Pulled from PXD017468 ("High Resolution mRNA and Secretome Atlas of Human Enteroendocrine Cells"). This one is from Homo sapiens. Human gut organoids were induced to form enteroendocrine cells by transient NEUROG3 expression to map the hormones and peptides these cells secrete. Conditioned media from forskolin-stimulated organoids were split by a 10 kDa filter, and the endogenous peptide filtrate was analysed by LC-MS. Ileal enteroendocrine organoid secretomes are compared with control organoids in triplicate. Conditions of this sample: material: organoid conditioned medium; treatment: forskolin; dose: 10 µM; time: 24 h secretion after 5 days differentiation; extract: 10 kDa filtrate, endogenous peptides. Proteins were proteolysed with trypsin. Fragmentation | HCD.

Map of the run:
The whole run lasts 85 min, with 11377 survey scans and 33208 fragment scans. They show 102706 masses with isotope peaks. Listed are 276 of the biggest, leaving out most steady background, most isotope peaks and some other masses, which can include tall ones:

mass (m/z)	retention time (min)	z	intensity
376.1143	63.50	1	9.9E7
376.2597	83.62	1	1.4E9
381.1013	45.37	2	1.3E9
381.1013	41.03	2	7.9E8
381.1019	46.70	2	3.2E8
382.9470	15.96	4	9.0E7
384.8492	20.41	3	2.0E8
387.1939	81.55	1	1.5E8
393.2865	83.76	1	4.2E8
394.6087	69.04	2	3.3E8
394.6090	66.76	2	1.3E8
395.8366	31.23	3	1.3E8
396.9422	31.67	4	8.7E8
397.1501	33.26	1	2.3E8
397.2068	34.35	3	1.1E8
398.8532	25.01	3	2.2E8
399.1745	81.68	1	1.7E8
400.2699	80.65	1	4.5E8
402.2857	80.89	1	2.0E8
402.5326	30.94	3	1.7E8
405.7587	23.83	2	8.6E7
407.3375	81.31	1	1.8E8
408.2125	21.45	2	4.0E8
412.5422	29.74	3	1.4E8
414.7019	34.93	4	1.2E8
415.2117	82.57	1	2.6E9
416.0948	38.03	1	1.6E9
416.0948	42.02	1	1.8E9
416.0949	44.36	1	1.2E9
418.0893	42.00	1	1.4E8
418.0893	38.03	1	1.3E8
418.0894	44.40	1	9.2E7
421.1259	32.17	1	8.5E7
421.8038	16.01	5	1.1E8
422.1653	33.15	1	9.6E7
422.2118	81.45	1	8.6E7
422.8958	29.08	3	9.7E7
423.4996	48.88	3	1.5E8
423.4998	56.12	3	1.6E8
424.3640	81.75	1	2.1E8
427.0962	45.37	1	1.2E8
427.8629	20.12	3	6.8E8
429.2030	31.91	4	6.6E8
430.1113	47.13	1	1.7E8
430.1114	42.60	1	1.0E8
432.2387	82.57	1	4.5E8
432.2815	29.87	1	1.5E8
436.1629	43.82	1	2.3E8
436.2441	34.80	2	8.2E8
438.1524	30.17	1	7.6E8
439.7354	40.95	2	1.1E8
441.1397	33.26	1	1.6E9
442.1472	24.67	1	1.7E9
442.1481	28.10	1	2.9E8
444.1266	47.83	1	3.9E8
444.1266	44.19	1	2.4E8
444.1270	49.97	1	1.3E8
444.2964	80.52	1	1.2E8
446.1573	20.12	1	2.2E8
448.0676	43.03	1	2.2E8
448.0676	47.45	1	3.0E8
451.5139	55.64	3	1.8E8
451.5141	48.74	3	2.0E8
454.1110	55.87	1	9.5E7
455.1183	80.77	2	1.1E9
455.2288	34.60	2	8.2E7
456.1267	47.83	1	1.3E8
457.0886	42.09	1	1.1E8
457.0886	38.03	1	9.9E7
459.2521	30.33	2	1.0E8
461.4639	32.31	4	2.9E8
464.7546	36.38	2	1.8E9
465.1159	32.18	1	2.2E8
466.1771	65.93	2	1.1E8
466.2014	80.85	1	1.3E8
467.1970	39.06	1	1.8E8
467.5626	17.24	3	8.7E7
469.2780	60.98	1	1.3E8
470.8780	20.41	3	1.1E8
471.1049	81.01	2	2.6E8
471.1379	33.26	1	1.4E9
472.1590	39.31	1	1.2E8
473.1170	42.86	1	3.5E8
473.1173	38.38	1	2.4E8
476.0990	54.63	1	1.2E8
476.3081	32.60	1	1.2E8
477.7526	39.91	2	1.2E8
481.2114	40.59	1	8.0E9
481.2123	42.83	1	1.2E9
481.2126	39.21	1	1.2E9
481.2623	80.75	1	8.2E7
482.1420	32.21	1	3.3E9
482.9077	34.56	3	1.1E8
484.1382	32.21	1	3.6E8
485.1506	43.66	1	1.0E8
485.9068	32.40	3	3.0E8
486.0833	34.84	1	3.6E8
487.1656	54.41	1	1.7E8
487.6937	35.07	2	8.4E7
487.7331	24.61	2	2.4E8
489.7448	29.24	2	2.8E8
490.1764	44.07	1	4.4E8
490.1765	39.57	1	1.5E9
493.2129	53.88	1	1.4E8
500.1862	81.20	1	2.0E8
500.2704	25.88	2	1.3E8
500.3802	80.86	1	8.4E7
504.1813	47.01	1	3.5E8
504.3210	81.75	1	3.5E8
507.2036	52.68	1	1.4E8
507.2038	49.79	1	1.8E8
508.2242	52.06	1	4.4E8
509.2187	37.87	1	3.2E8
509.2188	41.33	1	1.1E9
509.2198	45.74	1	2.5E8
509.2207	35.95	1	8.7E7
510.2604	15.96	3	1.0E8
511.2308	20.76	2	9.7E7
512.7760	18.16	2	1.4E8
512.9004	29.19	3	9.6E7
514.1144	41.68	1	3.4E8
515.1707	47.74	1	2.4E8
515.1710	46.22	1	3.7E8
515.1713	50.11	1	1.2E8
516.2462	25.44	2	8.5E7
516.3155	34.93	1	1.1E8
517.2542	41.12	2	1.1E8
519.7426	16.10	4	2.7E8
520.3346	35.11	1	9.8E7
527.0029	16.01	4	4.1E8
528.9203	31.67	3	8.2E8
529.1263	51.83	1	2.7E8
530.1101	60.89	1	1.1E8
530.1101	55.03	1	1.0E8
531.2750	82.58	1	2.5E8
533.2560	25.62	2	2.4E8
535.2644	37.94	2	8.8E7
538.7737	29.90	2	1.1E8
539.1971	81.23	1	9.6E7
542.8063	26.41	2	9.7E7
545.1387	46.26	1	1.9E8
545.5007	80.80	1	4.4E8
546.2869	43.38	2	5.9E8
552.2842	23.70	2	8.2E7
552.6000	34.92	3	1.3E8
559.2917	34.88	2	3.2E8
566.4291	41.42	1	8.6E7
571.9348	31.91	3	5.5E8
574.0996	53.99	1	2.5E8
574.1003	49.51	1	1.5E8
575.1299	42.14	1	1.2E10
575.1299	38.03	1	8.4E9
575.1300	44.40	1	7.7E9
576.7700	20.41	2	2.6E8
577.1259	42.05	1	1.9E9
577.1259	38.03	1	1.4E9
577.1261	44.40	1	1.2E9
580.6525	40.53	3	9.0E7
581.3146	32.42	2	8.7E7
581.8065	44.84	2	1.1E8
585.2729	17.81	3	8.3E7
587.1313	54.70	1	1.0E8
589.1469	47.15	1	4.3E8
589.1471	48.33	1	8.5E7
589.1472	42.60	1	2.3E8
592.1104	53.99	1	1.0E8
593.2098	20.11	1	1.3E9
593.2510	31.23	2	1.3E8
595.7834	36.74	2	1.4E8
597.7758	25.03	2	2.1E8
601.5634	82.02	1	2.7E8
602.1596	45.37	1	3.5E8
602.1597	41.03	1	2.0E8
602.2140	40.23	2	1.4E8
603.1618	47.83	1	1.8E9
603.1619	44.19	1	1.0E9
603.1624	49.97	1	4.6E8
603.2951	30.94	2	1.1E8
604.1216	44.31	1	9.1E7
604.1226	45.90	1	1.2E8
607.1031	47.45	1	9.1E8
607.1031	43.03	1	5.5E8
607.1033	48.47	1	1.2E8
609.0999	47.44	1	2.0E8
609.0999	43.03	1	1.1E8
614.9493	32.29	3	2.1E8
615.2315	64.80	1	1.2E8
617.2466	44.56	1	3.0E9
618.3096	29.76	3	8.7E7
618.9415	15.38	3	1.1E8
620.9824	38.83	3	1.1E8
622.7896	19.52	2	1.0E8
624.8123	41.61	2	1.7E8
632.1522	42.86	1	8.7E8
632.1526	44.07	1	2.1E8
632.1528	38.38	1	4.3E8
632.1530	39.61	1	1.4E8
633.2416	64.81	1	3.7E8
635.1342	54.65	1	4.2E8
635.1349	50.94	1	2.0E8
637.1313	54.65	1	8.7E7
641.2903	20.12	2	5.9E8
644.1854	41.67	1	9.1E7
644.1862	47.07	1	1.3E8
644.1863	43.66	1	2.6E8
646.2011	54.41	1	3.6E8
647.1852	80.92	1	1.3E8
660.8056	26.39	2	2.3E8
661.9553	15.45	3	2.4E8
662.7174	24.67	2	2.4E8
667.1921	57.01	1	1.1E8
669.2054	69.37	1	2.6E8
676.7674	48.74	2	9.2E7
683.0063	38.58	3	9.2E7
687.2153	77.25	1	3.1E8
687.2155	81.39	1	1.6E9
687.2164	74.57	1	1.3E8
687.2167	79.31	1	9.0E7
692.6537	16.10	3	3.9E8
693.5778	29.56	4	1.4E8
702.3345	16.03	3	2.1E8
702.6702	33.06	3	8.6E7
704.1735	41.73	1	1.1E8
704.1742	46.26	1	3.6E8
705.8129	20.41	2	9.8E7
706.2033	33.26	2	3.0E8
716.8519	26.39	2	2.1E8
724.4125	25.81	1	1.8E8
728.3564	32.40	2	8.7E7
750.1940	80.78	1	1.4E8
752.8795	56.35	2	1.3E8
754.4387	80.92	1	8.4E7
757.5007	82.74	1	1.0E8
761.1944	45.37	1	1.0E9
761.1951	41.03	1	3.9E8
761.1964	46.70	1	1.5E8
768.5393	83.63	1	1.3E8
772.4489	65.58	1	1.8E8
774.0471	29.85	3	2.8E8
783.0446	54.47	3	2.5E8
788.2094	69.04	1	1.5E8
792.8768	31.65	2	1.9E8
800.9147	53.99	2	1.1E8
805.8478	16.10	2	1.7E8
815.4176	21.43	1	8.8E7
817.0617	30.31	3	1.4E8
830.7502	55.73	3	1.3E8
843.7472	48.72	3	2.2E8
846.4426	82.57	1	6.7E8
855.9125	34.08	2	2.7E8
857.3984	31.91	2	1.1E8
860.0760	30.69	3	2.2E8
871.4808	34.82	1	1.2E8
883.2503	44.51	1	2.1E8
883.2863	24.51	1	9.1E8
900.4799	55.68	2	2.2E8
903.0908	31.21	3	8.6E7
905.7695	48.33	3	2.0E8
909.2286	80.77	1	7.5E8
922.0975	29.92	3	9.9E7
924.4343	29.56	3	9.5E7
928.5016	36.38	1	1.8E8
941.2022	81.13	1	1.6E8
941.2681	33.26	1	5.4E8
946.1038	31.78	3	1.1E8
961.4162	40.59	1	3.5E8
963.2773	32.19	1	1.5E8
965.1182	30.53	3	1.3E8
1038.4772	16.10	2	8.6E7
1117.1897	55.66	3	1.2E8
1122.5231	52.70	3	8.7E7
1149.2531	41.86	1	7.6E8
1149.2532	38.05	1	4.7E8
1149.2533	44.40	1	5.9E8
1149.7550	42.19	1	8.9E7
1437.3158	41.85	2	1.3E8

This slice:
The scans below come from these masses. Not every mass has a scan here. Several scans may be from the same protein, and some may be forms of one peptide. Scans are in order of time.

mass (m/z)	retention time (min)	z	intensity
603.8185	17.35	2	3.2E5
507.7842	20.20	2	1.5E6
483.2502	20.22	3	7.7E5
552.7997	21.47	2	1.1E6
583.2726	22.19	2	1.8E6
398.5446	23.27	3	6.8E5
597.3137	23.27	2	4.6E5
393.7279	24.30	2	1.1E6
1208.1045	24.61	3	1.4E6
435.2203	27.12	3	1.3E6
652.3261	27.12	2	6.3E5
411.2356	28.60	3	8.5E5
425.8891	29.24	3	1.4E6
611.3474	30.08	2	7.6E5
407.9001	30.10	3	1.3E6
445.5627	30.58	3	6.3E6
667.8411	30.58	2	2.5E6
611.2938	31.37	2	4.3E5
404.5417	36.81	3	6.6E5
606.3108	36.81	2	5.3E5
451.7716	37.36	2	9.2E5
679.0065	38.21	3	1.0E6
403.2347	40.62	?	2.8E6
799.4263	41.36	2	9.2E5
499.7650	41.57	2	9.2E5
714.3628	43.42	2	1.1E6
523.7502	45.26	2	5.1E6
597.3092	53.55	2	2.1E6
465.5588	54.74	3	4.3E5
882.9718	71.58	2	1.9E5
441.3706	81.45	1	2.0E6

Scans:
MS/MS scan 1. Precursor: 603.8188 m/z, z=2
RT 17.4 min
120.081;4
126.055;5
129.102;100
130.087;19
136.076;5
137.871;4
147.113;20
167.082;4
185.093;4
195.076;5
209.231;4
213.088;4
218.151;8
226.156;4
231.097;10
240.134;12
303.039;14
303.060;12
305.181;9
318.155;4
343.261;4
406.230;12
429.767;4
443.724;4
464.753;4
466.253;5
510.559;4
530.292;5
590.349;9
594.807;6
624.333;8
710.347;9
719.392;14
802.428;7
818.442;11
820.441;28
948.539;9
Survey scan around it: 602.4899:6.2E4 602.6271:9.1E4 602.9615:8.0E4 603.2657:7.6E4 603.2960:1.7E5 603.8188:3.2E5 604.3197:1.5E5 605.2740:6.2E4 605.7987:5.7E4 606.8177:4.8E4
Fragment annotation: 147.113 = y1, 218.151 = y2, 305.181 = y3, 406.230 = y4, 590.349 = y6, 719.392 = y7, 820.441 = y8, 948.539 = y9, 129.102 = y1-H2O, 130.087 = y1-NH3, 802.428 = y8-H2O, 466.253 = y9-NH3++, 530.292 = y10-H2O++, 231.097 = a2, 594.807 = precursor-H2O++
Top candidate: EEKTEALTSAK (confidence 99%)

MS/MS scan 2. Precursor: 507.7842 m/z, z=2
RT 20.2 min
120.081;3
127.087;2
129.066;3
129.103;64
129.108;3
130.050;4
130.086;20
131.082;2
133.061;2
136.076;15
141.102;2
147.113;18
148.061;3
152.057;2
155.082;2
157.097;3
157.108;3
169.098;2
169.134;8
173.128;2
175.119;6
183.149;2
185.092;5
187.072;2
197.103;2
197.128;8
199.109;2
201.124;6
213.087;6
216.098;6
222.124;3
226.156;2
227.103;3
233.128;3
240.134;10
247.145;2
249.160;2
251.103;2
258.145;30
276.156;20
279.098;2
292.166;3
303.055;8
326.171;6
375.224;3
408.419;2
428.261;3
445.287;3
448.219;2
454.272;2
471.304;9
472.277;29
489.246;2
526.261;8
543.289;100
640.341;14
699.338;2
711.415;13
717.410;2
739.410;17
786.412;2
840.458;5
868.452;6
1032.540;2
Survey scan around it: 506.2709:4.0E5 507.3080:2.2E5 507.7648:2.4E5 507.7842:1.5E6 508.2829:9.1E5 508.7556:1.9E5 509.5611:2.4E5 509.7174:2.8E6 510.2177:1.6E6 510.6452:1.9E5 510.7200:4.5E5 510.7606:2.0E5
Fragment annotation: 147.113 = y1, 276.156 = y2, 375.224 = y3, 472.277 = y4, 428.261 = b4, 543.289 = b5, 640.341 = b6, 739.410 = b7, 868.452 = b8, 129.103 = y1-H2O, 130.086 = y1-NH3, 258.145 = y2-H2O, 197.103 = b2-NH3, 526.261 = b5-NH3, 711.415 = a7, 840.458 = a8, 169.134 = int(PV-CO), 185.092 = int(DP-CO), 197.128 = int(PV), 213.087 = int(DP), 326.171 = int(LDP)
Top candidate: RGTLDPVEK (confidence 99%)

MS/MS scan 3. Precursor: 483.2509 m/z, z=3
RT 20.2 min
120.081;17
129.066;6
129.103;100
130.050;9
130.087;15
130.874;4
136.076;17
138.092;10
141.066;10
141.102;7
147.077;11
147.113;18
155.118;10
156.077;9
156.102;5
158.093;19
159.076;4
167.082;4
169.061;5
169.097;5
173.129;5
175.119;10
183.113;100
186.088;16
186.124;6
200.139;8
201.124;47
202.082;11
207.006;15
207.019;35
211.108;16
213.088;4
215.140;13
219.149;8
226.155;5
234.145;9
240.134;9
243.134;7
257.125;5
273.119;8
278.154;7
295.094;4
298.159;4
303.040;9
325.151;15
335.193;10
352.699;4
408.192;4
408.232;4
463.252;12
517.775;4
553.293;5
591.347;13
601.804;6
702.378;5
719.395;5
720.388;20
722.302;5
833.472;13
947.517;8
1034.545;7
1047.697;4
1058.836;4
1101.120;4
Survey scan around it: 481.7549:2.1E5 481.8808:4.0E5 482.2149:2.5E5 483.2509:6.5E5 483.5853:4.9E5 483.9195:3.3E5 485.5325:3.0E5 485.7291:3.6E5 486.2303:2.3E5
Fragment annotation: 147.113 = y1, 234.145 = y2, 335.193 = y3, 463.252 = y4, 591.347 = y5, 720.388 = y6, 833.472 = y7, 947.517 = y8, 1034.545 = y9, 517.775 = y9++, 553.293 = y10++, 129.103 = y1-H2O, 130.087 = y1-NH3, 702.378 = y6-H2O, 408.232 = y7-H2O++, 601.804 = y11-NH3++, 211.108 = b2-H2O, 325.151 = b3-H2O, 201.124 = a2, 273.119 = int(NAS)
Top candidate: EVNASNLEKQTSK (confidence 99%)

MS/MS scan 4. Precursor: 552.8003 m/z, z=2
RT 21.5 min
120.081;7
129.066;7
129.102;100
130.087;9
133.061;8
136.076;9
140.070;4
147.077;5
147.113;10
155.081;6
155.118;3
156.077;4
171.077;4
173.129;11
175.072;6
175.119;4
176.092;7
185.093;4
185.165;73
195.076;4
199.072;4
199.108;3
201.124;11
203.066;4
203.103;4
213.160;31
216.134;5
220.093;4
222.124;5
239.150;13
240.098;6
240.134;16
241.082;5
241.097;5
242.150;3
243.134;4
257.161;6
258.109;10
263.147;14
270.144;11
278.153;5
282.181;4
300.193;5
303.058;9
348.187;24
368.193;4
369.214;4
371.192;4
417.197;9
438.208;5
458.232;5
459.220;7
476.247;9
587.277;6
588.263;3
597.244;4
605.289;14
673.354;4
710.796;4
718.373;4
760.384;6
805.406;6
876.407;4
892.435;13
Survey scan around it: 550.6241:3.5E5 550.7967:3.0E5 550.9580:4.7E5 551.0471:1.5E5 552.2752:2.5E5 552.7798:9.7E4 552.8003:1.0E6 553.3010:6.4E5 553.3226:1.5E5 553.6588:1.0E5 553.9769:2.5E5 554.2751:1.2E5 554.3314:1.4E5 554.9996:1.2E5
Fragment annotation: 133.061 = y1, 220.093 = y2, 348.187 = y3, 476.247 = y4, 605.289 = y5, 718.373 = y6, 805.406 = y7, 892.435 = y8, 213.160 = b2, 300.193 = b3, 203.066 = y2-NH3, 458.232 = y4-H2O, 459.220 = y4-NH3, 587.277 = y5-H2O, 588.263 = y5-NH3, 438.208 = y8-NH3++, 282.181 = b3-H2O, 369.214 = b4-H2O, 185.165 = a2, 371.192 = int(IEQ), 417.197 = int(SSIE)
Top candidate: VLSSIEQKSN (confidence 99%)

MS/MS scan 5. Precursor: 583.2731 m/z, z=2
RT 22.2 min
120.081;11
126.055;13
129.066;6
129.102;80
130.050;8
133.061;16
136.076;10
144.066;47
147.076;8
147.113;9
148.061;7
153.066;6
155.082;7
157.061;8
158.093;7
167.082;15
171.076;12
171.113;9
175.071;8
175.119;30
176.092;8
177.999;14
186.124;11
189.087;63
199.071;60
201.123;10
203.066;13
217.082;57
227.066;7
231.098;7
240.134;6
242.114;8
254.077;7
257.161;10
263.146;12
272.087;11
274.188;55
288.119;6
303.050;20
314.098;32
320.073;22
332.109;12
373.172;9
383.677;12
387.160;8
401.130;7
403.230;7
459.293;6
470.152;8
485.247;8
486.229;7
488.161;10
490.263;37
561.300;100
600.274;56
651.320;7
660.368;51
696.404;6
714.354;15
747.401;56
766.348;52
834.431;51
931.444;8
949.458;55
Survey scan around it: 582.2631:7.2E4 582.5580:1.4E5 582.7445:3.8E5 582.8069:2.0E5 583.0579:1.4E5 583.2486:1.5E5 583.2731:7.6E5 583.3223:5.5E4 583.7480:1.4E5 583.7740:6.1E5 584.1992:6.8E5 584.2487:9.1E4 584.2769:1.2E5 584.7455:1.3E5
Fragment annotation: 175.119 = y1, 274.188 = y2, 403.230 = y3, 490.263 = y4, 561.300 = y5, 660.368 = y6, 747.401 = y7, 834.431 = y8, 949.458 = y9, 217.082 = b2, 332.109 = b3, 158.093 = y1-NH3, 257.161 = y2-NH3, 931.444 = y9-H2O, 199.071 = b2-H2O, 314.098 = b3-H2O, 401.130 = b4-H2O, 488.161 = b5-H2O, 189.087 = a2, 147.076 = int(SS-CO), 157.061 = int(SS-H2O), 171.113 = int(VA), 175.071 = int(SS), 203.066 = int(DS), 288.119 = int(ASE)
Top candidate: DTDSSVASEVR (confidence 99%)

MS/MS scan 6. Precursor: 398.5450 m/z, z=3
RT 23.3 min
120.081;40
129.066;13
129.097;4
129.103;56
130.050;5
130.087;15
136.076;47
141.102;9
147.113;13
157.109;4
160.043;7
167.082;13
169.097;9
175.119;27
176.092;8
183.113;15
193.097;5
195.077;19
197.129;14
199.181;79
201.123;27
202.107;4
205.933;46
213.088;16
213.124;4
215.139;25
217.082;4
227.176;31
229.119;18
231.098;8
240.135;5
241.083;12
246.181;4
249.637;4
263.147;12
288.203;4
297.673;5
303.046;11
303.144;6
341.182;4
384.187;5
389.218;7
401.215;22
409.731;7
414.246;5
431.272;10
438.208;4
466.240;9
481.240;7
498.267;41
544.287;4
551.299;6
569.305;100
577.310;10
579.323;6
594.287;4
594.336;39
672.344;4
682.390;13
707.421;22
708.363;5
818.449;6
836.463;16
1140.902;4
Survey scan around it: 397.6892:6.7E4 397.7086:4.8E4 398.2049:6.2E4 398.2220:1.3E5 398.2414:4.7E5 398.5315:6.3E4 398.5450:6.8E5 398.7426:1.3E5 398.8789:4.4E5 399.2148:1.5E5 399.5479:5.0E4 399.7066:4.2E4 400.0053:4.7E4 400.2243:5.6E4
Fragment annotation: 147.113 = y1, 431.272 = y3, 594.336 = y4, 297.673 = y4++, 707.421 = y5, 836.463 = y6, 129.103 = y1-H2O, 130.087 = y1-NH3, 414.246 = y3-NH3, 577.310 = y4-NH3, 818.449 = y6-H2O, 409.731 = y6-H2O++, 241.083 = b2-H2O, 231.098 = a2, 136.076 = imm. Y
Top candidate: EEVEIYRQK (confidence 99%)

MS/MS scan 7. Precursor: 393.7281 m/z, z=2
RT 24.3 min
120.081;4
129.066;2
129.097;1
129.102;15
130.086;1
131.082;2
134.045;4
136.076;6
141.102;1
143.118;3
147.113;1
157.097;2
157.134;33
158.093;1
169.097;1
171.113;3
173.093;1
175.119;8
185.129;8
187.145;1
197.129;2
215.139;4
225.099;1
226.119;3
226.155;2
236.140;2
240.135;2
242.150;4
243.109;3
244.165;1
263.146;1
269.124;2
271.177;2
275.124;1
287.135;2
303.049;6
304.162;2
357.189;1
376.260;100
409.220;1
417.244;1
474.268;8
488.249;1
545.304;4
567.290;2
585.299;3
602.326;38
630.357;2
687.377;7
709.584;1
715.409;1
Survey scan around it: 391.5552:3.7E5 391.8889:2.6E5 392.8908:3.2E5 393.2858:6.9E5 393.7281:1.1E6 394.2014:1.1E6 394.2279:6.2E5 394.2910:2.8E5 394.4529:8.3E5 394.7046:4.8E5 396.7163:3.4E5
Fragment annotation: 175.119 = y1, 304.162 = y2, 417.244 = y3, 474.268 = y4, 545.304 = y5, 602.326 = y6, 715.409 = y7, 185.129 = b2, 242.150 = b3, 158.093 = y1-NH3, 287.135 = y2-NH3, 585.299 = y6-NH3, 157.134 = a2
Top candidate: ALGAGIER (confidence 99%)

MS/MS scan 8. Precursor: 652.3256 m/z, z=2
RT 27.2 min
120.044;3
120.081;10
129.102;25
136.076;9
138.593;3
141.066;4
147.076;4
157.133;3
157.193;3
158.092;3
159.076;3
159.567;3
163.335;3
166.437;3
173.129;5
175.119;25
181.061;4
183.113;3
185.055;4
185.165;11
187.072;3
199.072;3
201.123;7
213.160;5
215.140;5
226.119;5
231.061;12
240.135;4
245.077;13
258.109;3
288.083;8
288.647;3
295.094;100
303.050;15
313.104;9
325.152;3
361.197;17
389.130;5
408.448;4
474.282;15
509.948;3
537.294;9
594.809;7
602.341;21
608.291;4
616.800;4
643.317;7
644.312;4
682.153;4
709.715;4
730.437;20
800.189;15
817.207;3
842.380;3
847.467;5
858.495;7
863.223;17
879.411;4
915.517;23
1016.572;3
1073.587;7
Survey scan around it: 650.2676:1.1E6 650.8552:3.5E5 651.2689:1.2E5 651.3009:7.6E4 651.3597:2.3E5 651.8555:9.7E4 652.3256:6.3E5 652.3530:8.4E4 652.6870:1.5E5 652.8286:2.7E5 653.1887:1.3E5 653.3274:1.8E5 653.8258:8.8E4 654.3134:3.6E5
Fragment annotation: 175.119 = y1, 361.197 = y2, 474.282 = y3, 602.341 = y4, 730.437 = y5, 858.495 = y6, 915.517 = y7, 1016.572 = y8, 1073.587 = y9, 537.294 = y9++, 594.809 = y10++, 231.061 = b2, 288.083 = b3, 389.130 = b4, 158.092 = y1-NH3, 643.317 = precursor-H2O++
Top candidate: DDGTGQKQIWR (confidence 99%)

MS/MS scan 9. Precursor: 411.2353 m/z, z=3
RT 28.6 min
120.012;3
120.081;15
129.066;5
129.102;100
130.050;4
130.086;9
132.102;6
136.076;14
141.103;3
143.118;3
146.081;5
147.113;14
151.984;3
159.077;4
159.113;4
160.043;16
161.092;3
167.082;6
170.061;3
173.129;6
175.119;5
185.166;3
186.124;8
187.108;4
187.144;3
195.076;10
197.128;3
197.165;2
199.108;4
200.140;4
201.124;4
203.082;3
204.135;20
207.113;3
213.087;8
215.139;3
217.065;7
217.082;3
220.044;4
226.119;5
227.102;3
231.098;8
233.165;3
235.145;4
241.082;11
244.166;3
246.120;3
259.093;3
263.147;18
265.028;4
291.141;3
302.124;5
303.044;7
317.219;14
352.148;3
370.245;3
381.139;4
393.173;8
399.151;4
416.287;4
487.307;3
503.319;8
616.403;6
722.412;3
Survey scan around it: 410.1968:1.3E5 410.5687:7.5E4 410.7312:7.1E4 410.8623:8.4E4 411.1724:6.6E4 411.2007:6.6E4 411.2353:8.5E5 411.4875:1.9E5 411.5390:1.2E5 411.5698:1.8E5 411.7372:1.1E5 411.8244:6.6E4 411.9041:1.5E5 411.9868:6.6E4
Fragment annotation: 147.113 = y1, 204.135 = y2, 317.219 = y3, 159.113 = y3++, 416.287 = y4, 503.319 = y5, 616.403 = y6, 487.307 = y10++, 259.093 = b2, 129.102 = y1-H2O, 130.086 = y1-NH3, 186.124 = y2-H2O, 187.108 = y2-NH3, 241.082 = b2-H2O, 399.151 = b4-H2O, 231.098 = a2, 370.245 = int(GAKI)
Top candidate: EETGAKISVLGK (confidence 99%)

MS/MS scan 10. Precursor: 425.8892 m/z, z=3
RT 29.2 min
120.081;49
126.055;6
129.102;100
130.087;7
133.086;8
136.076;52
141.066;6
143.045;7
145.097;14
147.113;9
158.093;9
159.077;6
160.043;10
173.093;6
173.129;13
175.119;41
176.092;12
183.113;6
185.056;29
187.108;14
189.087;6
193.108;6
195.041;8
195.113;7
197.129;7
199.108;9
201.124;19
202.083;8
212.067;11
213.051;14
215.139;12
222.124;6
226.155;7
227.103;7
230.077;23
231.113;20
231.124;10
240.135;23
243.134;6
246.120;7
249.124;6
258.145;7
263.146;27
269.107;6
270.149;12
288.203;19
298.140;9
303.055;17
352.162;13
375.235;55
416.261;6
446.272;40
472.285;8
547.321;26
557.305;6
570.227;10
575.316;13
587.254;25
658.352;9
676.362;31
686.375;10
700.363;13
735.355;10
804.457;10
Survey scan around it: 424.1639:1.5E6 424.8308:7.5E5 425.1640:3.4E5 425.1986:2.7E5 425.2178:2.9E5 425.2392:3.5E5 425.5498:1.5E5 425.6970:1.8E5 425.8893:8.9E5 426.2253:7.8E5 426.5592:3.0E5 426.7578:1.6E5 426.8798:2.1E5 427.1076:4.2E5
Fragment annotation: 175.119 = y1, 288.203 = y2, 375.235 = y3, 446.272 = y4, 547.321 = y5, 676.362 = y6, 804.457 = y7, 230.077 = b2, 158.093 = y1-NH3, 658.352 = y6-H2O, 212.067 = b2-H2O, 213.051 = b2-NH3, 202.083 = a2
Top candidate: DNLEKETASLR (confidence 99%)

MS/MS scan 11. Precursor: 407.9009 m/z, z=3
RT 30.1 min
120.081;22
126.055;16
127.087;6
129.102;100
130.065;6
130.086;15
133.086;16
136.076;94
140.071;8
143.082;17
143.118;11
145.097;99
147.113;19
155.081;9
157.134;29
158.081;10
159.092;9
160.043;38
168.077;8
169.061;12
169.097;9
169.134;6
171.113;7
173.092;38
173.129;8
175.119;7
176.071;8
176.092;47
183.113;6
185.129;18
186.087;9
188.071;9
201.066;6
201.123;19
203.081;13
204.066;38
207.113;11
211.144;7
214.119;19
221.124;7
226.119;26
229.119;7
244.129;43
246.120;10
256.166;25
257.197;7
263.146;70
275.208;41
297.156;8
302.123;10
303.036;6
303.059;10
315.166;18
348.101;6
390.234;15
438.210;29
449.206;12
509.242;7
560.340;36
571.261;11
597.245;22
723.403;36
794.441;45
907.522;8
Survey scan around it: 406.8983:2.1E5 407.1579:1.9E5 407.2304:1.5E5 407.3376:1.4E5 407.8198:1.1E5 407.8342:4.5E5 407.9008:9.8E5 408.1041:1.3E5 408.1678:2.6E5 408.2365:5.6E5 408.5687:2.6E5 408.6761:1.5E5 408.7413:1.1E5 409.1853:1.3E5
Fragment annotation: 147.113 = y1, 275.208 = y2, 390.234 = y3, 560.340 = y5, 723.403 = y6, 794.441 = y7, 907.522 = y8, 173.092 = b2, 244.129 = b3, 315.166 = b4, 129.102 = y1-H2O, 130.086 = y1-NH3, 257.197 = y2-H2O, 155.081 = b2-H2O, 226.119 = b3-H2O, 297.156 = b4-H2O, 145.097 = a2, 143.082 = int(AA), 143.118 = int(GL-CO), 157.134 = int(AI-CO), 171.113 = int(GL), 185.129 = int(AI), 201.123 = int(LD-CO), 214.119 = int(AAA), 229.119 = int(LD), 256.166 = int(AAI), 449.206 = int(YGLD), 136.076 = imm. Y
Top candidate: TAAAIAYGLDKK (confidence 99%)

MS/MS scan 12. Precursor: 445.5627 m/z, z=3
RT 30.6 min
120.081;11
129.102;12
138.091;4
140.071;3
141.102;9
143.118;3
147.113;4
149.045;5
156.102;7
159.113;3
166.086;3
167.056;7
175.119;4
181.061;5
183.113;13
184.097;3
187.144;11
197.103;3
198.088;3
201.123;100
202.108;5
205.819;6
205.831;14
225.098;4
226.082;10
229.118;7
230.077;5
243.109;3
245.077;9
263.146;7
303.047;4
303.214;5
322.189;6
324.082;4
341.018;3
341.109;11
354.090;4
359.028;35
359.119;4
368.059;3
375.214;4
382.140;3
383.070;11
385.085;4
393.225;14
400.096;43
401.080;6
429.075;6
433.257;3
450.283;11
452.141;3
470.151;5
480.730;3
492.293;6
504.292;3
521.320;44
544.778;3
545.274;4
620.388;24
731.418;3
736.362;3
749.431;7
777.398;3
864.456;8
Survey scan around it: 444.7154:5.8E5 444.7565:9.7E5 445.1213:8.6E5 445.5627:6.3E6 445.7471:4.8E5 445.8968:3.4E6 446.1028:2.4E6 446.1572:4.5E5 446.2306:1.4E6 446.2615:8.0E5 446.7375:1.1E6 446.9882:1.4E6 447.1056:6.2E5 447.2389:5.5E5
Fragment annotation: 147.113 = y1, 303.214 = y2, 450.283 = y3, 521.320 = y4, 620.388 = y5, 749.431 = y6, 864.456 = y7, 229.118 = b2, 129.102 = y1-H2O, 433.257 = y3-NH3, 504.292 = y4-NH3, 731.418 = y6-H2O, 544.778 = y9-H2O++, 545.274 = y9-NH3++, 201.123 = a2, 230.077 = int(ND), 243.109 = int(QN), 245.077 = int(DE), 341.109 = int(NDE-H2O), 359.119 = int(NDE), 375.214 = int(AFR), 120.081 = imm. F
Top candidate: DLQNDEVAFRK (confidence 99%)

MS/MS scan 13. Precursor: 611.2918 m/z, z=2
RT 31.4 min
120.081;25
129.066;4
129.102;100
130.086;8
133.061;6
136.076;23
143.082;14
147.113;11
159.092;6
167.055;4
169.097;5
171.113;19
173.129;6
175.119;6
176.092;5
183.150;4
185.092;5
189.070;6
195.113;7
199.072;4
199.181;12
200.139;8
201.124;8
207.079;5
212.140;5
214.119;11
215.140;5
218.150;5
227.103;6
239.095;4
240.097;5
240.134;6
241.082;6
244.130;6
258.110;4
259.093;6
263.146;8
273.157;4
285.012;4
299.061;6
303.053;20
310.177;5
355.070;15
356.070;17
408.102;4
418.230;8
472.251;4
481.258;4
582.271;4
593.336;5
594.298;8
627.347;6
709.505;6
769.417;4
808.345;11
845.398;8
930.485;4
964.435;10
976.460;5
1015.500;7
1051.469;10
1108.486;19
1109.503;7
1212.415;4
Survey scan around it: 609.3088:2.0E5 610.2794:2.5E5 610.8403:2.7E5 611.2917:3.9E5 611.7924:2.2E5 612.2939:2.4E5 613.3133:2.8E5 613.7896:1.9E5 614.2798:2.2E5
Fragment annotation: 207.079 = y2, 808.345 = y8, 964.435 = y10, 1051.469 = y11, 1108.486 = y12, 171.113 = b2, 1015.500 = b11, 189.070 = y2-H2O, 240.134 = b3-H2O
Top candidate: IGSGVERMGAGMG (confidence 85%)

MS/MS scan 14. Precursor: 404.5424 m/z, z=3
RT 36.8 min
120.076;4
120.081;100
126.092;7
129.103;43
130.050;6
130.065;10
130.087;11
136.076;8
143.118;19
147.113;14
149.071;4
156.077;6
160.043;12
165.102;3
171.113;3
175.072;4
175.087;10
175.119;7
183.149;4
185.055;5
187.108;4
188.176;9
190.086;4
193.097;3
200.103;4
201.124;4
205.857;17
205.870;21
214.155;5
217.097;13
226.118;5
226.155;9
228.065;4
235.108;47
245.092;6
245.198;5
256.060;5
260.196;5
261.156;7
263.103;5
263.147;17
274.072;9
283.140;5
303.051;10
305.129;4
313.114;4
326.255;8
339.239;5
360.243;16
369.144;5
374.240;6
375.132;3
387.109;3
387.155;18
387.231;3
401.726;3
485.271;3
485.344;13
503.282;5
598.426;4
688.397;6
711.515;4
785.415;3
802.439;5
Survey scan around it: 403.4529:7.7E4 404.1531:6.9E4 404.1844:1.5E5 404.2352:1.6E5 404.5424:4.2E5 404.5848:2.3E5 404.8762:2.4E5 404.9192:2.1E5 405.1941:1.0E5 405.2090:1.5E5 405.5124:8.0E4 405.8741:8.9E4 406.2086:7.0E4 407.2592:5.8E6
Fragment annotation: 147.113 = y1, 261.156 = y2, 374.240 = y3, 503.282 = y4, 688.397 = y6, 802.439 = y7, 401.726 = y7++, 263.103 = b2, 129.103 = y1-H2O, 130.087 = y1-NH3, 485.271 = y4-H2O, 785.415 = y7-NH3, 245.092 = b2-H2O, 235.108 = a2, 120.081 = imm. F
Top candidate: DFFNGKELNK (confidence 98%)

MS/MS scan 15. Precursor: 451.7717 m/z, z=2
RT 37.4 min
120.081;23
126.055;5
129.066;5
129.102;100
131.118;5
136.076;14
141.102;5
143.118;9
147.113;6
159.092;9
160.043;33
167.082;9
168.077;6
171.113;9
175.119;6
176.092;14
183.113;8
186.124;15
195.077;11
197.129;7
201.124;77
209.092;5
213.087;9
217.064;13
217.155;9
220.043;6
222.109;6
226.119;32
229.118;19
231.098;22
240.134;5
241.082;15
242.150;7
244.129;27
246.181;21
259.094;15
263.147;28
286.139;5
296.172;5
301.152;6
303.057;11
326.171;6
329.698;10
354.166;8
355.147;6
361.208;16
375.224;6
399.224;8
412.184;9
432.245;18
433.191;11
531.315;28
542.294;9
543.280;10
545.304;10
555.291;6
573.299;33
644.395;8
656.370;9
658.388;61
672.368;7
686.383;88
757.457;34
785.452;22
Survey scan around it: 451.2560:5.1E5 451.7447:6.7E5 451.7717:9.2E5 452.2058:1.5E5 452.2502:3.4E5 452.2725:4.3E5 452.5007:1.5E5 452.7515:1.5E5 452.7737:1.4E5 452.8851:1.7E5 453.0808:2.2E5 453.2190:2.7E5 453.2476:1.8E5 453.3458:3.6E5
Fragment annotation: 217.155 = y2, 201.124 = b2, 573.299 = b5, 686.383 = b6, 785.452 = b7, 183.113 = b2-H2O, 555.291 = b5-H2O, 545.304 = a5, 658.388 = a6, 757.457 = a7
Top candidate: LSRESLVV (confidence 95%)

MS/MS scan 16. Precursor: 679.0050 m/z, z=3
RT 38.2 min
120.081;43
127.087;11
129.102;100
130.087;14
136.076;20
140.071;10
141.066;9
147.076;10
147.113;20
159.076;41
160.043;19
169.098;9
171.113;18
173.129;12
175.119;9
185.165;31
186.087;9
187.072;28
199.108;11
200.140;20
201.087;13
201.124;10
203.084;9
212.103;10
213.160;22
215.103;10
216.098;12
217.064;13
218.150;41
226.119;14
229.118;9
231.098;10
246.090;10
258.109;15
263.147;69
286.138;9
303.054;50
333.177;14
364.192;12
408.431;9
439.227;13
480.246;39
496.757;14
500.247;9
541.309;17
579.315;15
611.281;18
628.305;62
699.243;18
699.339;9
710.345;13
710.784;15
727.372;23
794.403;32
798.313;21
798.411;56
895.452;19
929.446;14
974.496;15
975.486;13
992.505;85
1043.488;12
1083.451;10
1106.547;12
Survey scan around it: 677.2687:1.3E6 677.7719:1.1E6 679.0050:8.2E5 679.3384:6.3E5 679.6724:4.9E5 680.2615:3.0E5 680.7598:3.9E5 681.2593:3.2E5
Fragment annotation: 147.113 = y1, 218.150 = y2, 333.177 = y3, 480.246 = y4, 579.315 = y5, 794.403 = y7, 895.452 = y8, 992.505 = y9, 496.757 = y9++, 1106.547 = y10, 187.072 = b2, 258.109 = b3, 500.247 = b5, 628.305 = b6, 727.372 = b7, 364.192 = b7++, 798.411 = b8, 929.446 = b9, 1043.488 = b10, 129.102 = y1-H2O, 130.087 = y1-NH3, 200.140 = y2-H2O, 201.124 = y2-NH3, 439.227 = y8-H2O++, 974.496 = y9-H2O, 975.486 = y9-NH3, 611.281 = b6-NH3, 710.345 = b7-NH3, 159.076 = a2, 171.113 = int(VA), 199.108 = int(PT), 203.084 = int(AM), 212.103 = int(NP), 216.098 = int(TN), 246.090 = int(MN), 120.081 = imm. F
Top candidate: DAAKNQVAMNPTNTVFDAK (confidence 99%)

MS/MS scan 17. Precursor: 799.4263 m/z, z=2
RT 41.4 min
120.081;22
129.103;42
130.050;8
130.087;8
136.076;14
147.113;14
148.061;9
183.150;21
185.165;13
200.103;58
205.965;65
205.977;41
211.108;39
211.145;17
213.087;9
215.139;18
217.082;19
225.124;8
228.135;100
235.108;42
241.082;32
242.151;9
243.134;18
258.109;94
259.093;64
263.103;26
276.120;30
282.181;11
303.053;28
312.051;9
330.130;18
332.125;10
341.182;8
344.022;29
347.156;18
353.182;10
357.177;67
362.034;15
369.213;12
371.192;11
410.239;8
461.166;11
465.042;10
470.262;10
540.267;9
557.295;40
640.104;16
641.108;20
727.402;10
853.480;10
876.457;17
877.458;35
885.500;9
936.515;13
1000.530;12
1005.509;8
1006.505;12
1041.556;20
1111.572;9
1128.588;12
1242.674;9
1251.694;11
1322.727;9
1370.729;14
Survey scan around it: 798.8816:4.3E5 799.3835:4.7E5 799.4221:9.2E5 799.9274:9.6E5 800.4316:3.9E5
Fragment annotation: 148.061 = y1, 276.120 = y2, 347.156 = y3, 557.295 = y5, 885.500 = y8, 1000.530 = y9, 1128.588 = y10, 1370.729 = y12, 228.135 = b2, 357.177 = b3, 470.262 = b4, 1041.556 = b9, 1251.694 = b11, 1322.727 = b12, 130.050 = y1-H2O, 258.109 = y2-H2O, 259.093 = y2-NH3, 330.130 = y3-NH3, 540.267 = y5-NH3, 1111.572 = y10-NH3, 211.108 = b2-NH3, 936.515 = b8-H2O, 183.150 = int(PL-CO), 200.103 = int(AQ), 211.145 = int(PL), 215.139 = int(EL-CO), 225.124 = int(EL-H2O), 242.151 = int(LQ), 243.134 = int(EL), 282.181 = int(PLA), 353.182 = int(QEL-H2O), 369.213 = int(SPLA), 371.192 = int(QEL), 410.239 = int(PLAQ)
Top candidate: VQELQDKLSPLAQE (confidence 99%)

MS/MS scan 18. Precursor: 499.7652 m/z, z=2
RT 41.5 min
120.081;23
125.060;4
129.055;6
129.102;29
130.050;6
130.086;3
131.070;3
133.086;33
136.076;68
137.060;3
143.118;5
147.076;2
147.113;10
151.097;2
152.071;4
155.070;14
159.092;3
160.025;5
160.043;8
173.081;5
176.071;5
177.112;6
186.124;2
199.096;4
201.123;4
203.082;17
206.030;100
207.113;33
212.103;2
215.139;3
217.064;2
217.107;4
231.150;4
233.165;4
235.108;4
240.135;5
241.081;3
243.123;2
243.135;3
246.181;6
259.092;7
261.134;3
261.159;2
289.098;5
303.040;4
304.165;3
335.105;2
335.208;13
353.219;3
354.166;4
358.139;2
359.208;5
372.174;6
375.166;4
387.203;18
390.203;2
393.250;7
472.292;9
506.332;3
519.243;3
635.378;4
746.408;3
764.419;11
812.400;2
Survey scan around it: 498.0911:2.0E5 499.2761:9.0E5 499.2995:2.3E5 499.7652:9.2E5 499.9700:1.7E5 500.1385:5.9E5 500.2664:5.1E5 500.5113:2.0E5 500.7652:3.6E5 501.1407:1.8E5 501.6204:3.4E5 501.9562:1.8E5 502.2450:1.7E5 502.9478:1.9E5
Fragment annotation: 147.113 = y1, 246.181 = y2, 393.250 = y3, 506.332 = y4, 635.378 = y5, 764.419 = y6, 235.108 = b2, 129.102 = y1-H2O, 130.086 = y1-NH3, 746.408 = y6-H2O, 207.113 = a2, 354.166 = int(EEI-H2O), 372.174 = int(EEI), 390.203 = int(EIF), 519.243 = int(EEIF), 120.081 = imm. F, 136.076 = imm. Y
Top candidate: AYEEIFVK (confidence 95%)

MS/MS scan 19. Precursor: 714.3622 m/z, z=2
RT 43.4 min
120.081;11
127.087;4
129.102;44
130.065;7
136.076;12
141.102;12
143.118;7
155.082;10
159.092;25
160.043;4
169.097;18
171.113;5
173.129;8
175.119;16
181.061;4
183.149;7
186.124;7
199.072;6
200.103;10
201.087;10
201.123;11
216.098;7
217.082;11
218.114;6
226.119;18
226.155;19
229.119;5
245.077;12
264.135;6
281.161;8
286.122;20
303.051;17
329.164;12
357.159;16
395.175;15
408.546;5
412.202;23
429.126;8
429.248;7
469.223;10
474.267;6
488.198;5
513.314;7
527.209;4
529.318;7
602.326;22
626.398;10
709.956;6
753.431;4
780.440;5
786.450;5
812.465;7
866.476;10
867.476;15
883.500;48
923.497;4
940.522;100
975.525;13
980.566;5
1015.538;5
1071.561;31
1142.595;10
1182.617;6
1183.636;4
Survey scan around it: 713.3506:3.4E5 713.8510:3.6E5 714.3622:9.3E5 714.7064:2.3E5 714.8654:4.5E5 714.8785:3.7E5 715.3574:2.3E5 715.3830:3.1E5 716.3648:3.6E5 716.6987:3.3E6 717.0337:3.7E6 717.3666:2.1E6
Against scan 7, this peptide measures about 641.27 Da heavier. Shared peaks include scan 7's y1, y4 and y6.
Fragment annotation: 175.119 = y1, 474.267 = y4, 602.326 = y6, 786.450 = y8, 883.500 = y9, 940.522 = y10, 1071.561 = y11, 1142.595 = y12, 286.122 = b3, 357.159 = b4, 488.198 = b5, 866.476 = y9-NH3, 923.497 = y10-NH3, 527.209 = b6-H2O, 329.164 = a4, 226.119 = int(GPA)
Top candidate: MGPAMGPALGAGIER (confidence 99%)

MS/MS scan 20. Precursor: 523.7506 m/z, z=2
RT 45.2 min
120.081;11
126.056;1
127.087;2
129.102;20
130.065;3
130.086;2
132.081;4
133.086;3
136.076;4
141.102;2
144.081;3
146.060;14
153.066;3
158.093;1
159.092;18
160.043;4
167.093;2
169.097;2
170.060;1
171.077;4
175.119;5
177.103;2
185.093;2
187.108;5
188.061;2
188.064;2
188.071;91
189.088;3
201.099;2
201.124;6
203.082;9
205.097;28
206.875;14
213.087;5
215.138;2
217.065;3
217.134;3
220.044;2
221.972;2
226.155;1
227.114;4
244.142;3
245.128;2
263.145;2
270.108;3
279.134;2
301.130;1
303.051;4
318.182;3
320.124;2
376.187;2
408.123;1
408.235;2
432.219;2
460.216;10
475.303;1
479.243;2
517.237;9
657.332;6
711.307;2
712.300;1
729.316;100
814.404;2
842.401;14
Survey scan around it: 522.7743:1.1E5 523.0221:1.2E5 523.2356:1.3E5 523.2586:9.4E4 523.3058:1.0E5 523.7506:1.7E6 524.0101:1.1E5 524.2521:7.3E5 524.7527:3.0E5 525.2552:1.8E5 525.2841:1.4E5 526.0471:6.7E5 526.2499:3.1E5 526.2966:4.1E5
Fragment annotation: 205.097 = y1, 318.182 = y2, 244.142 = b2, 460.216 = b4, 517.237 = b5, 729.316 = b7, 842.401 = b8, 227.114 = b2-NH3, 711.307 = b7-H2O, 432.219 = a4, 814.404 = a8, 185.093 = int(PD-CO), 213.087 = int(PD), 270.108 = int(GPD), 159.092 = imm. W
Top candidate: SRSEGPDLW (confidence 98%)

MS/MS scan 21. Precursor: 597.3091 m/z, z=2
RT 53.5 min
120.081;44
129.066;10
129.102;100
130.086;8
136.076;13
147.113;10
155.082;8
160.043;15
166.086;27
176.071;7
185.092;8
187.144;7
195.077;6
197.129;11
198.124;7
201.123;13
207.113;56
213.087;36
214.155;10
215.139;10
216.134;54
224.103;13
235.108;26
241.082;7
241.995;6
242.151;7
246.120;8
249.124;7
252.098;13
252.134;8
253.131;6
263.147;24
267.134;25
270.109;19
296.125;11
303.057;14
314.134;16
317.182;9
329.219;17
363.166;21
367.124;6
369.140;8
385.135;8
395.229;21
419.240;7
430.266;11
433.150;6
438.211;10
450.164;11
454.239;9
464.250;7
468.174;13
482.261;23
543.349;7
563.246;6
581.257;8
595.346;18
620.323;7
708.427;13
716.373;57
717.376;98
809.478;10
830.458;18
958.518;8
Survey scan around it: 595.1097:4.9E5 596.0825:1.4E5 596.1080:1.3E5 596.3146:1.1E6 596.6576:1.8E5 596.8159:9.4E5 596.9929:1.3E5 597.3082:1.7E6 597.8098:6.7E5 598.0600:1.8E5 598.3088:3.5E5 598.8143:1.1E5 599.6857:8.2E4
Fragment annotation: 166.086 = y1, 267.134 = y2, 395.229 = y3, 482.261 = y4, 595.346 = y5, 708.427 = y6, 809.478 = y7, 270.109 = b3, 385.135 = b4, 249.124 = y2-H2O, 464.250 = y4-H2O, 454.239 = y8-NH3++, 252.098 = b3-H2O, 367.124 = b4-H2O, 468.174 = b5-H2O, 581.257 = b6-H2O, 296.125 = int(PDT-H2O), 314.134 = int(PDT), 317.182 = int(SKT), 329.219 = int(LSK), 430.266 = int(LSKT), 120.081 = imm. F
Top candidate: DGPDTLLSKTF (confidence 98%)

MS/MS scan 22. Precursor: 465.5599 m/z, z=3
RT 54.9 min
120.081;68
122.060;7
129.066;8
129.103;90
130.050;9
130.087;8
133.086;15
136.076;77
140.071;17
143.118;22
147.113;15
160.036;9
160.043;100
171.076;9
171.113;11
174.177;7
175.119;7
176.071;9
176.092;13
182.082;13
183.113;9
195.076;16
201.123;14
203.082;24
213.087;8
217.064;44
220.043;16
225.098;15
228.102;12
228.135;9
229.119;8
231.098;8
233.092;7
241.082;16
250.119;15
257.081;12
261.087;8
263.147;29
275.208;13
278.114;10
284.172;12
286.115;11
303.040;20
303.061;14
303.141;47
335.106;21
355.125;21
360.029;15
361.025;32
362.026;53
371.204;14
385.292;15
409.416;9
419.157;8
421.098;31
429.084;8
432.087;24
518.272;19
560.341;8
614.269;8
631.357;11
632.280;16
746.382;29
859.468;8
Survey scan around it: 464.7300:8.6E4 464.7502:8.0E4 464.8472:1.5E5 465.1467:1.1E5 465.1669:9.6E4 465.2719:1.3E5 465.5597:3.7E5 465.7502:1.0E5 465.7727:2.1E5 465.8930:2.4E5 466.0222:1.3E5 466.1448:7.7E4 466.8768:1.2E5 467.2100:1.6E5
Fragment annotation: 147.113 = y1, 284.172 = y2, 371.204 = y3, 518.272 = y4, 631.357 = y5, 746.382 = y6, 859.468 = y7, 129.103 = y1-H2O, 130.087 = y1-NH3, 241.082 = b2-H2O, 355.125 = b3-H2O, 231.098 = a2, 120.081 = imm. F, 136.076 = imm. Y
Top candidate: EENYLDLFSHK (confidence 99%)

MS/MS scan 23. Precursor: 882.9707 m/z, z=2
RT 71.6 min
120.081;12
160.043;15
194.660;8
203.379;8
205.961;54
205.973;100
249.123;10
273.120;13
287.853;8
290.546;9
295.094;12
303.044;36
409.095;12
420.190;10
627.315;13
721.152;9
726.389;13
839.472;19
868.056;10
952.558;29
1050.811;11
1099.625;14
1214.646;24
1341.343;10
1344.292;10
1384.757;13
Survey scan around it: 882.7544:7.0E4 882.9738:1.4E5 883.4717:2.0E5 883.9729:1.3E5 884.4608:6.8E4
Fragment annotation: 627.315 = b6, 726.389 = b7, 839.472 = b8, 952.558 = b9, 1099.625 = b10, 1214.646 = b11, 1384.757 = b13, 249.123 = y2-H2O, 420.190 = y5-H2O, 273.120 = int(GGGT), 120.081 = imm. F
Top candidate: VGAERNVLIFDLGGGTF (confidence 90%)

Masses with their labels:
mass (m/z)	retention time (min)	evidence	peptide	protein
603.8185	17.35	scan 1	EEKTEALTSAK	GSN
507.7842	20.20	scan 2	RGTLDPVEK	HSPA8
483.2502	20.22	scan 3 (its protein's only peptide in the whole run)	EVNASNLEKQTSK	LARS1 (rests on one peptide)
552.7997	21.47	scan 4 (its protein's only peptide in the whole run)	VLSSIEQKSN	SFN (rests on one peptide)
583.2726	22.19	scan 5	DTDSSVASEVR	LSR
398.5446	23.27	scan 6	EEVEIYRQK	APOA1 of Bos taurus, a contaminant
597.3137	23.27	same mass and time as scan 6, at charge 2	EEVEIYRQK	APOA1 of Bos taurus, a contaminant
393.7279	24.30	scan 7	ALGAGIER	HNRNPM
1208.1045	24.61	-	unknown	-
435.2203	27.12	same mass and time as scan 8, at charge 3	DDGTGQKQIWR	GSN
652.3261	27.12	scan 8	DDGTGQKQIWR	GSN
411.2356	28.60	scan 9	EETGAKISVLGK	KHDRBS1
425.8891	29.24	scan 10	DNLEKETASLR	APOA1 of Bos taurus, a contaminant
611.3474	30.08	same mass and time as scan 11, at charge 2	TAAAIAYGLDKK	HSPA8 (or a close relative)
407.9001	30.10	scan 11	TAAAIAYGLDKK	HSPA8 (or a close relative)
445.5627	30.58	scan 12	DLQNDEVAFRK	RPS3A
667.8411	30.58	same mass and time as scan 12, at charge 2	DLQNDEVAFRK	RPS3A
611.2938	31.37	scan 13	IGSGVERMGAGMG	HNRNPM
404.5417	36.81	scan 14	DFFNGKELNK	HSPA8 (or a close relative)
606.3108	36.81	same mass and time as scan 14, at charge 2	DFFNGKELNK	HSPA8 (or a close relative)
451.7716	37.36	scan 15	LSRESLVV	LSR
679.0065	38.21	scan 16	DAAKNQVAMNPTNTVFDAK	HSPA8
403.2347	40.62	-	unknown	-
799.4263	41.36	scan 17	VQELQDKLSPLAQE	APOA1 of Bos taurus, a contaminant
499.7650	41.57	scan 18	AYEEIFVK	TFPI
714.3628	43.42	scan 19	MGPAMGPALGAGIER	HNRNPM
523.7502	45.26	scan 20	SRSEGPDLW	PYY
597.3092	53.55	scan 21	DGPDTLLSKTF	PYY
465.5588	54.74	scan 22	EENYLDLFSHK	KHDRBS1
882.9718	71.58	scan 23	VGAERNVLIFDLGGGTF	HSPA8
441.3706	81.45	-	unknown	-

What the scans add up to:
- Scans 1 and 8: 2 peptides of Gelsolin (GSN, P06396). These scans cover residues 441-451 and 718-728 of its 782 residues.
- Scans 2, 11, 14, 16 and 23: 5 peptides of Heat shock cognate 71 kDa protein (HSPA8, P11142). These scans cover residues 53-71, 177-205, 311-319 and 352-361 of its 646 residues. 2 of the peptides could also come from a close relative.
- Scans 5 and 15: 2 peptides of Lipolysis-stimulated lipoprotein receptor (LSR, Q86X29). These scans cover residues 378-388 and 642-649 of its 649 residues.
- Scans 6, 10 and 17: 3 peptides of Apolipoprotein A-I (APOA1, P15497, Bos taurus), a common contaminant. These scans cover residues 96-106, 133-141 and 157-170 of its 265 residues.
- Scans 7, 13 and 19: 3 peptides of Heterogeneous nuclear ribonucleoprotein M (HNRNPM, P52272). These scans cover residues 479-491 and 592-606 of its 730 residues.
- Scans 9 and 22: 2 peptides of KH domain-containing, RNA-binding, signal transduction-associated protein 1 (KHDRBS1, Q07666). These scans cover residues 142-152 and 189-200 of its 443 residues.
- Scans 20 and 21: 2 peptides of Peptide YY (PYY, P10082). These scans cover residues 68-78 and 89-97 of its 97 residues.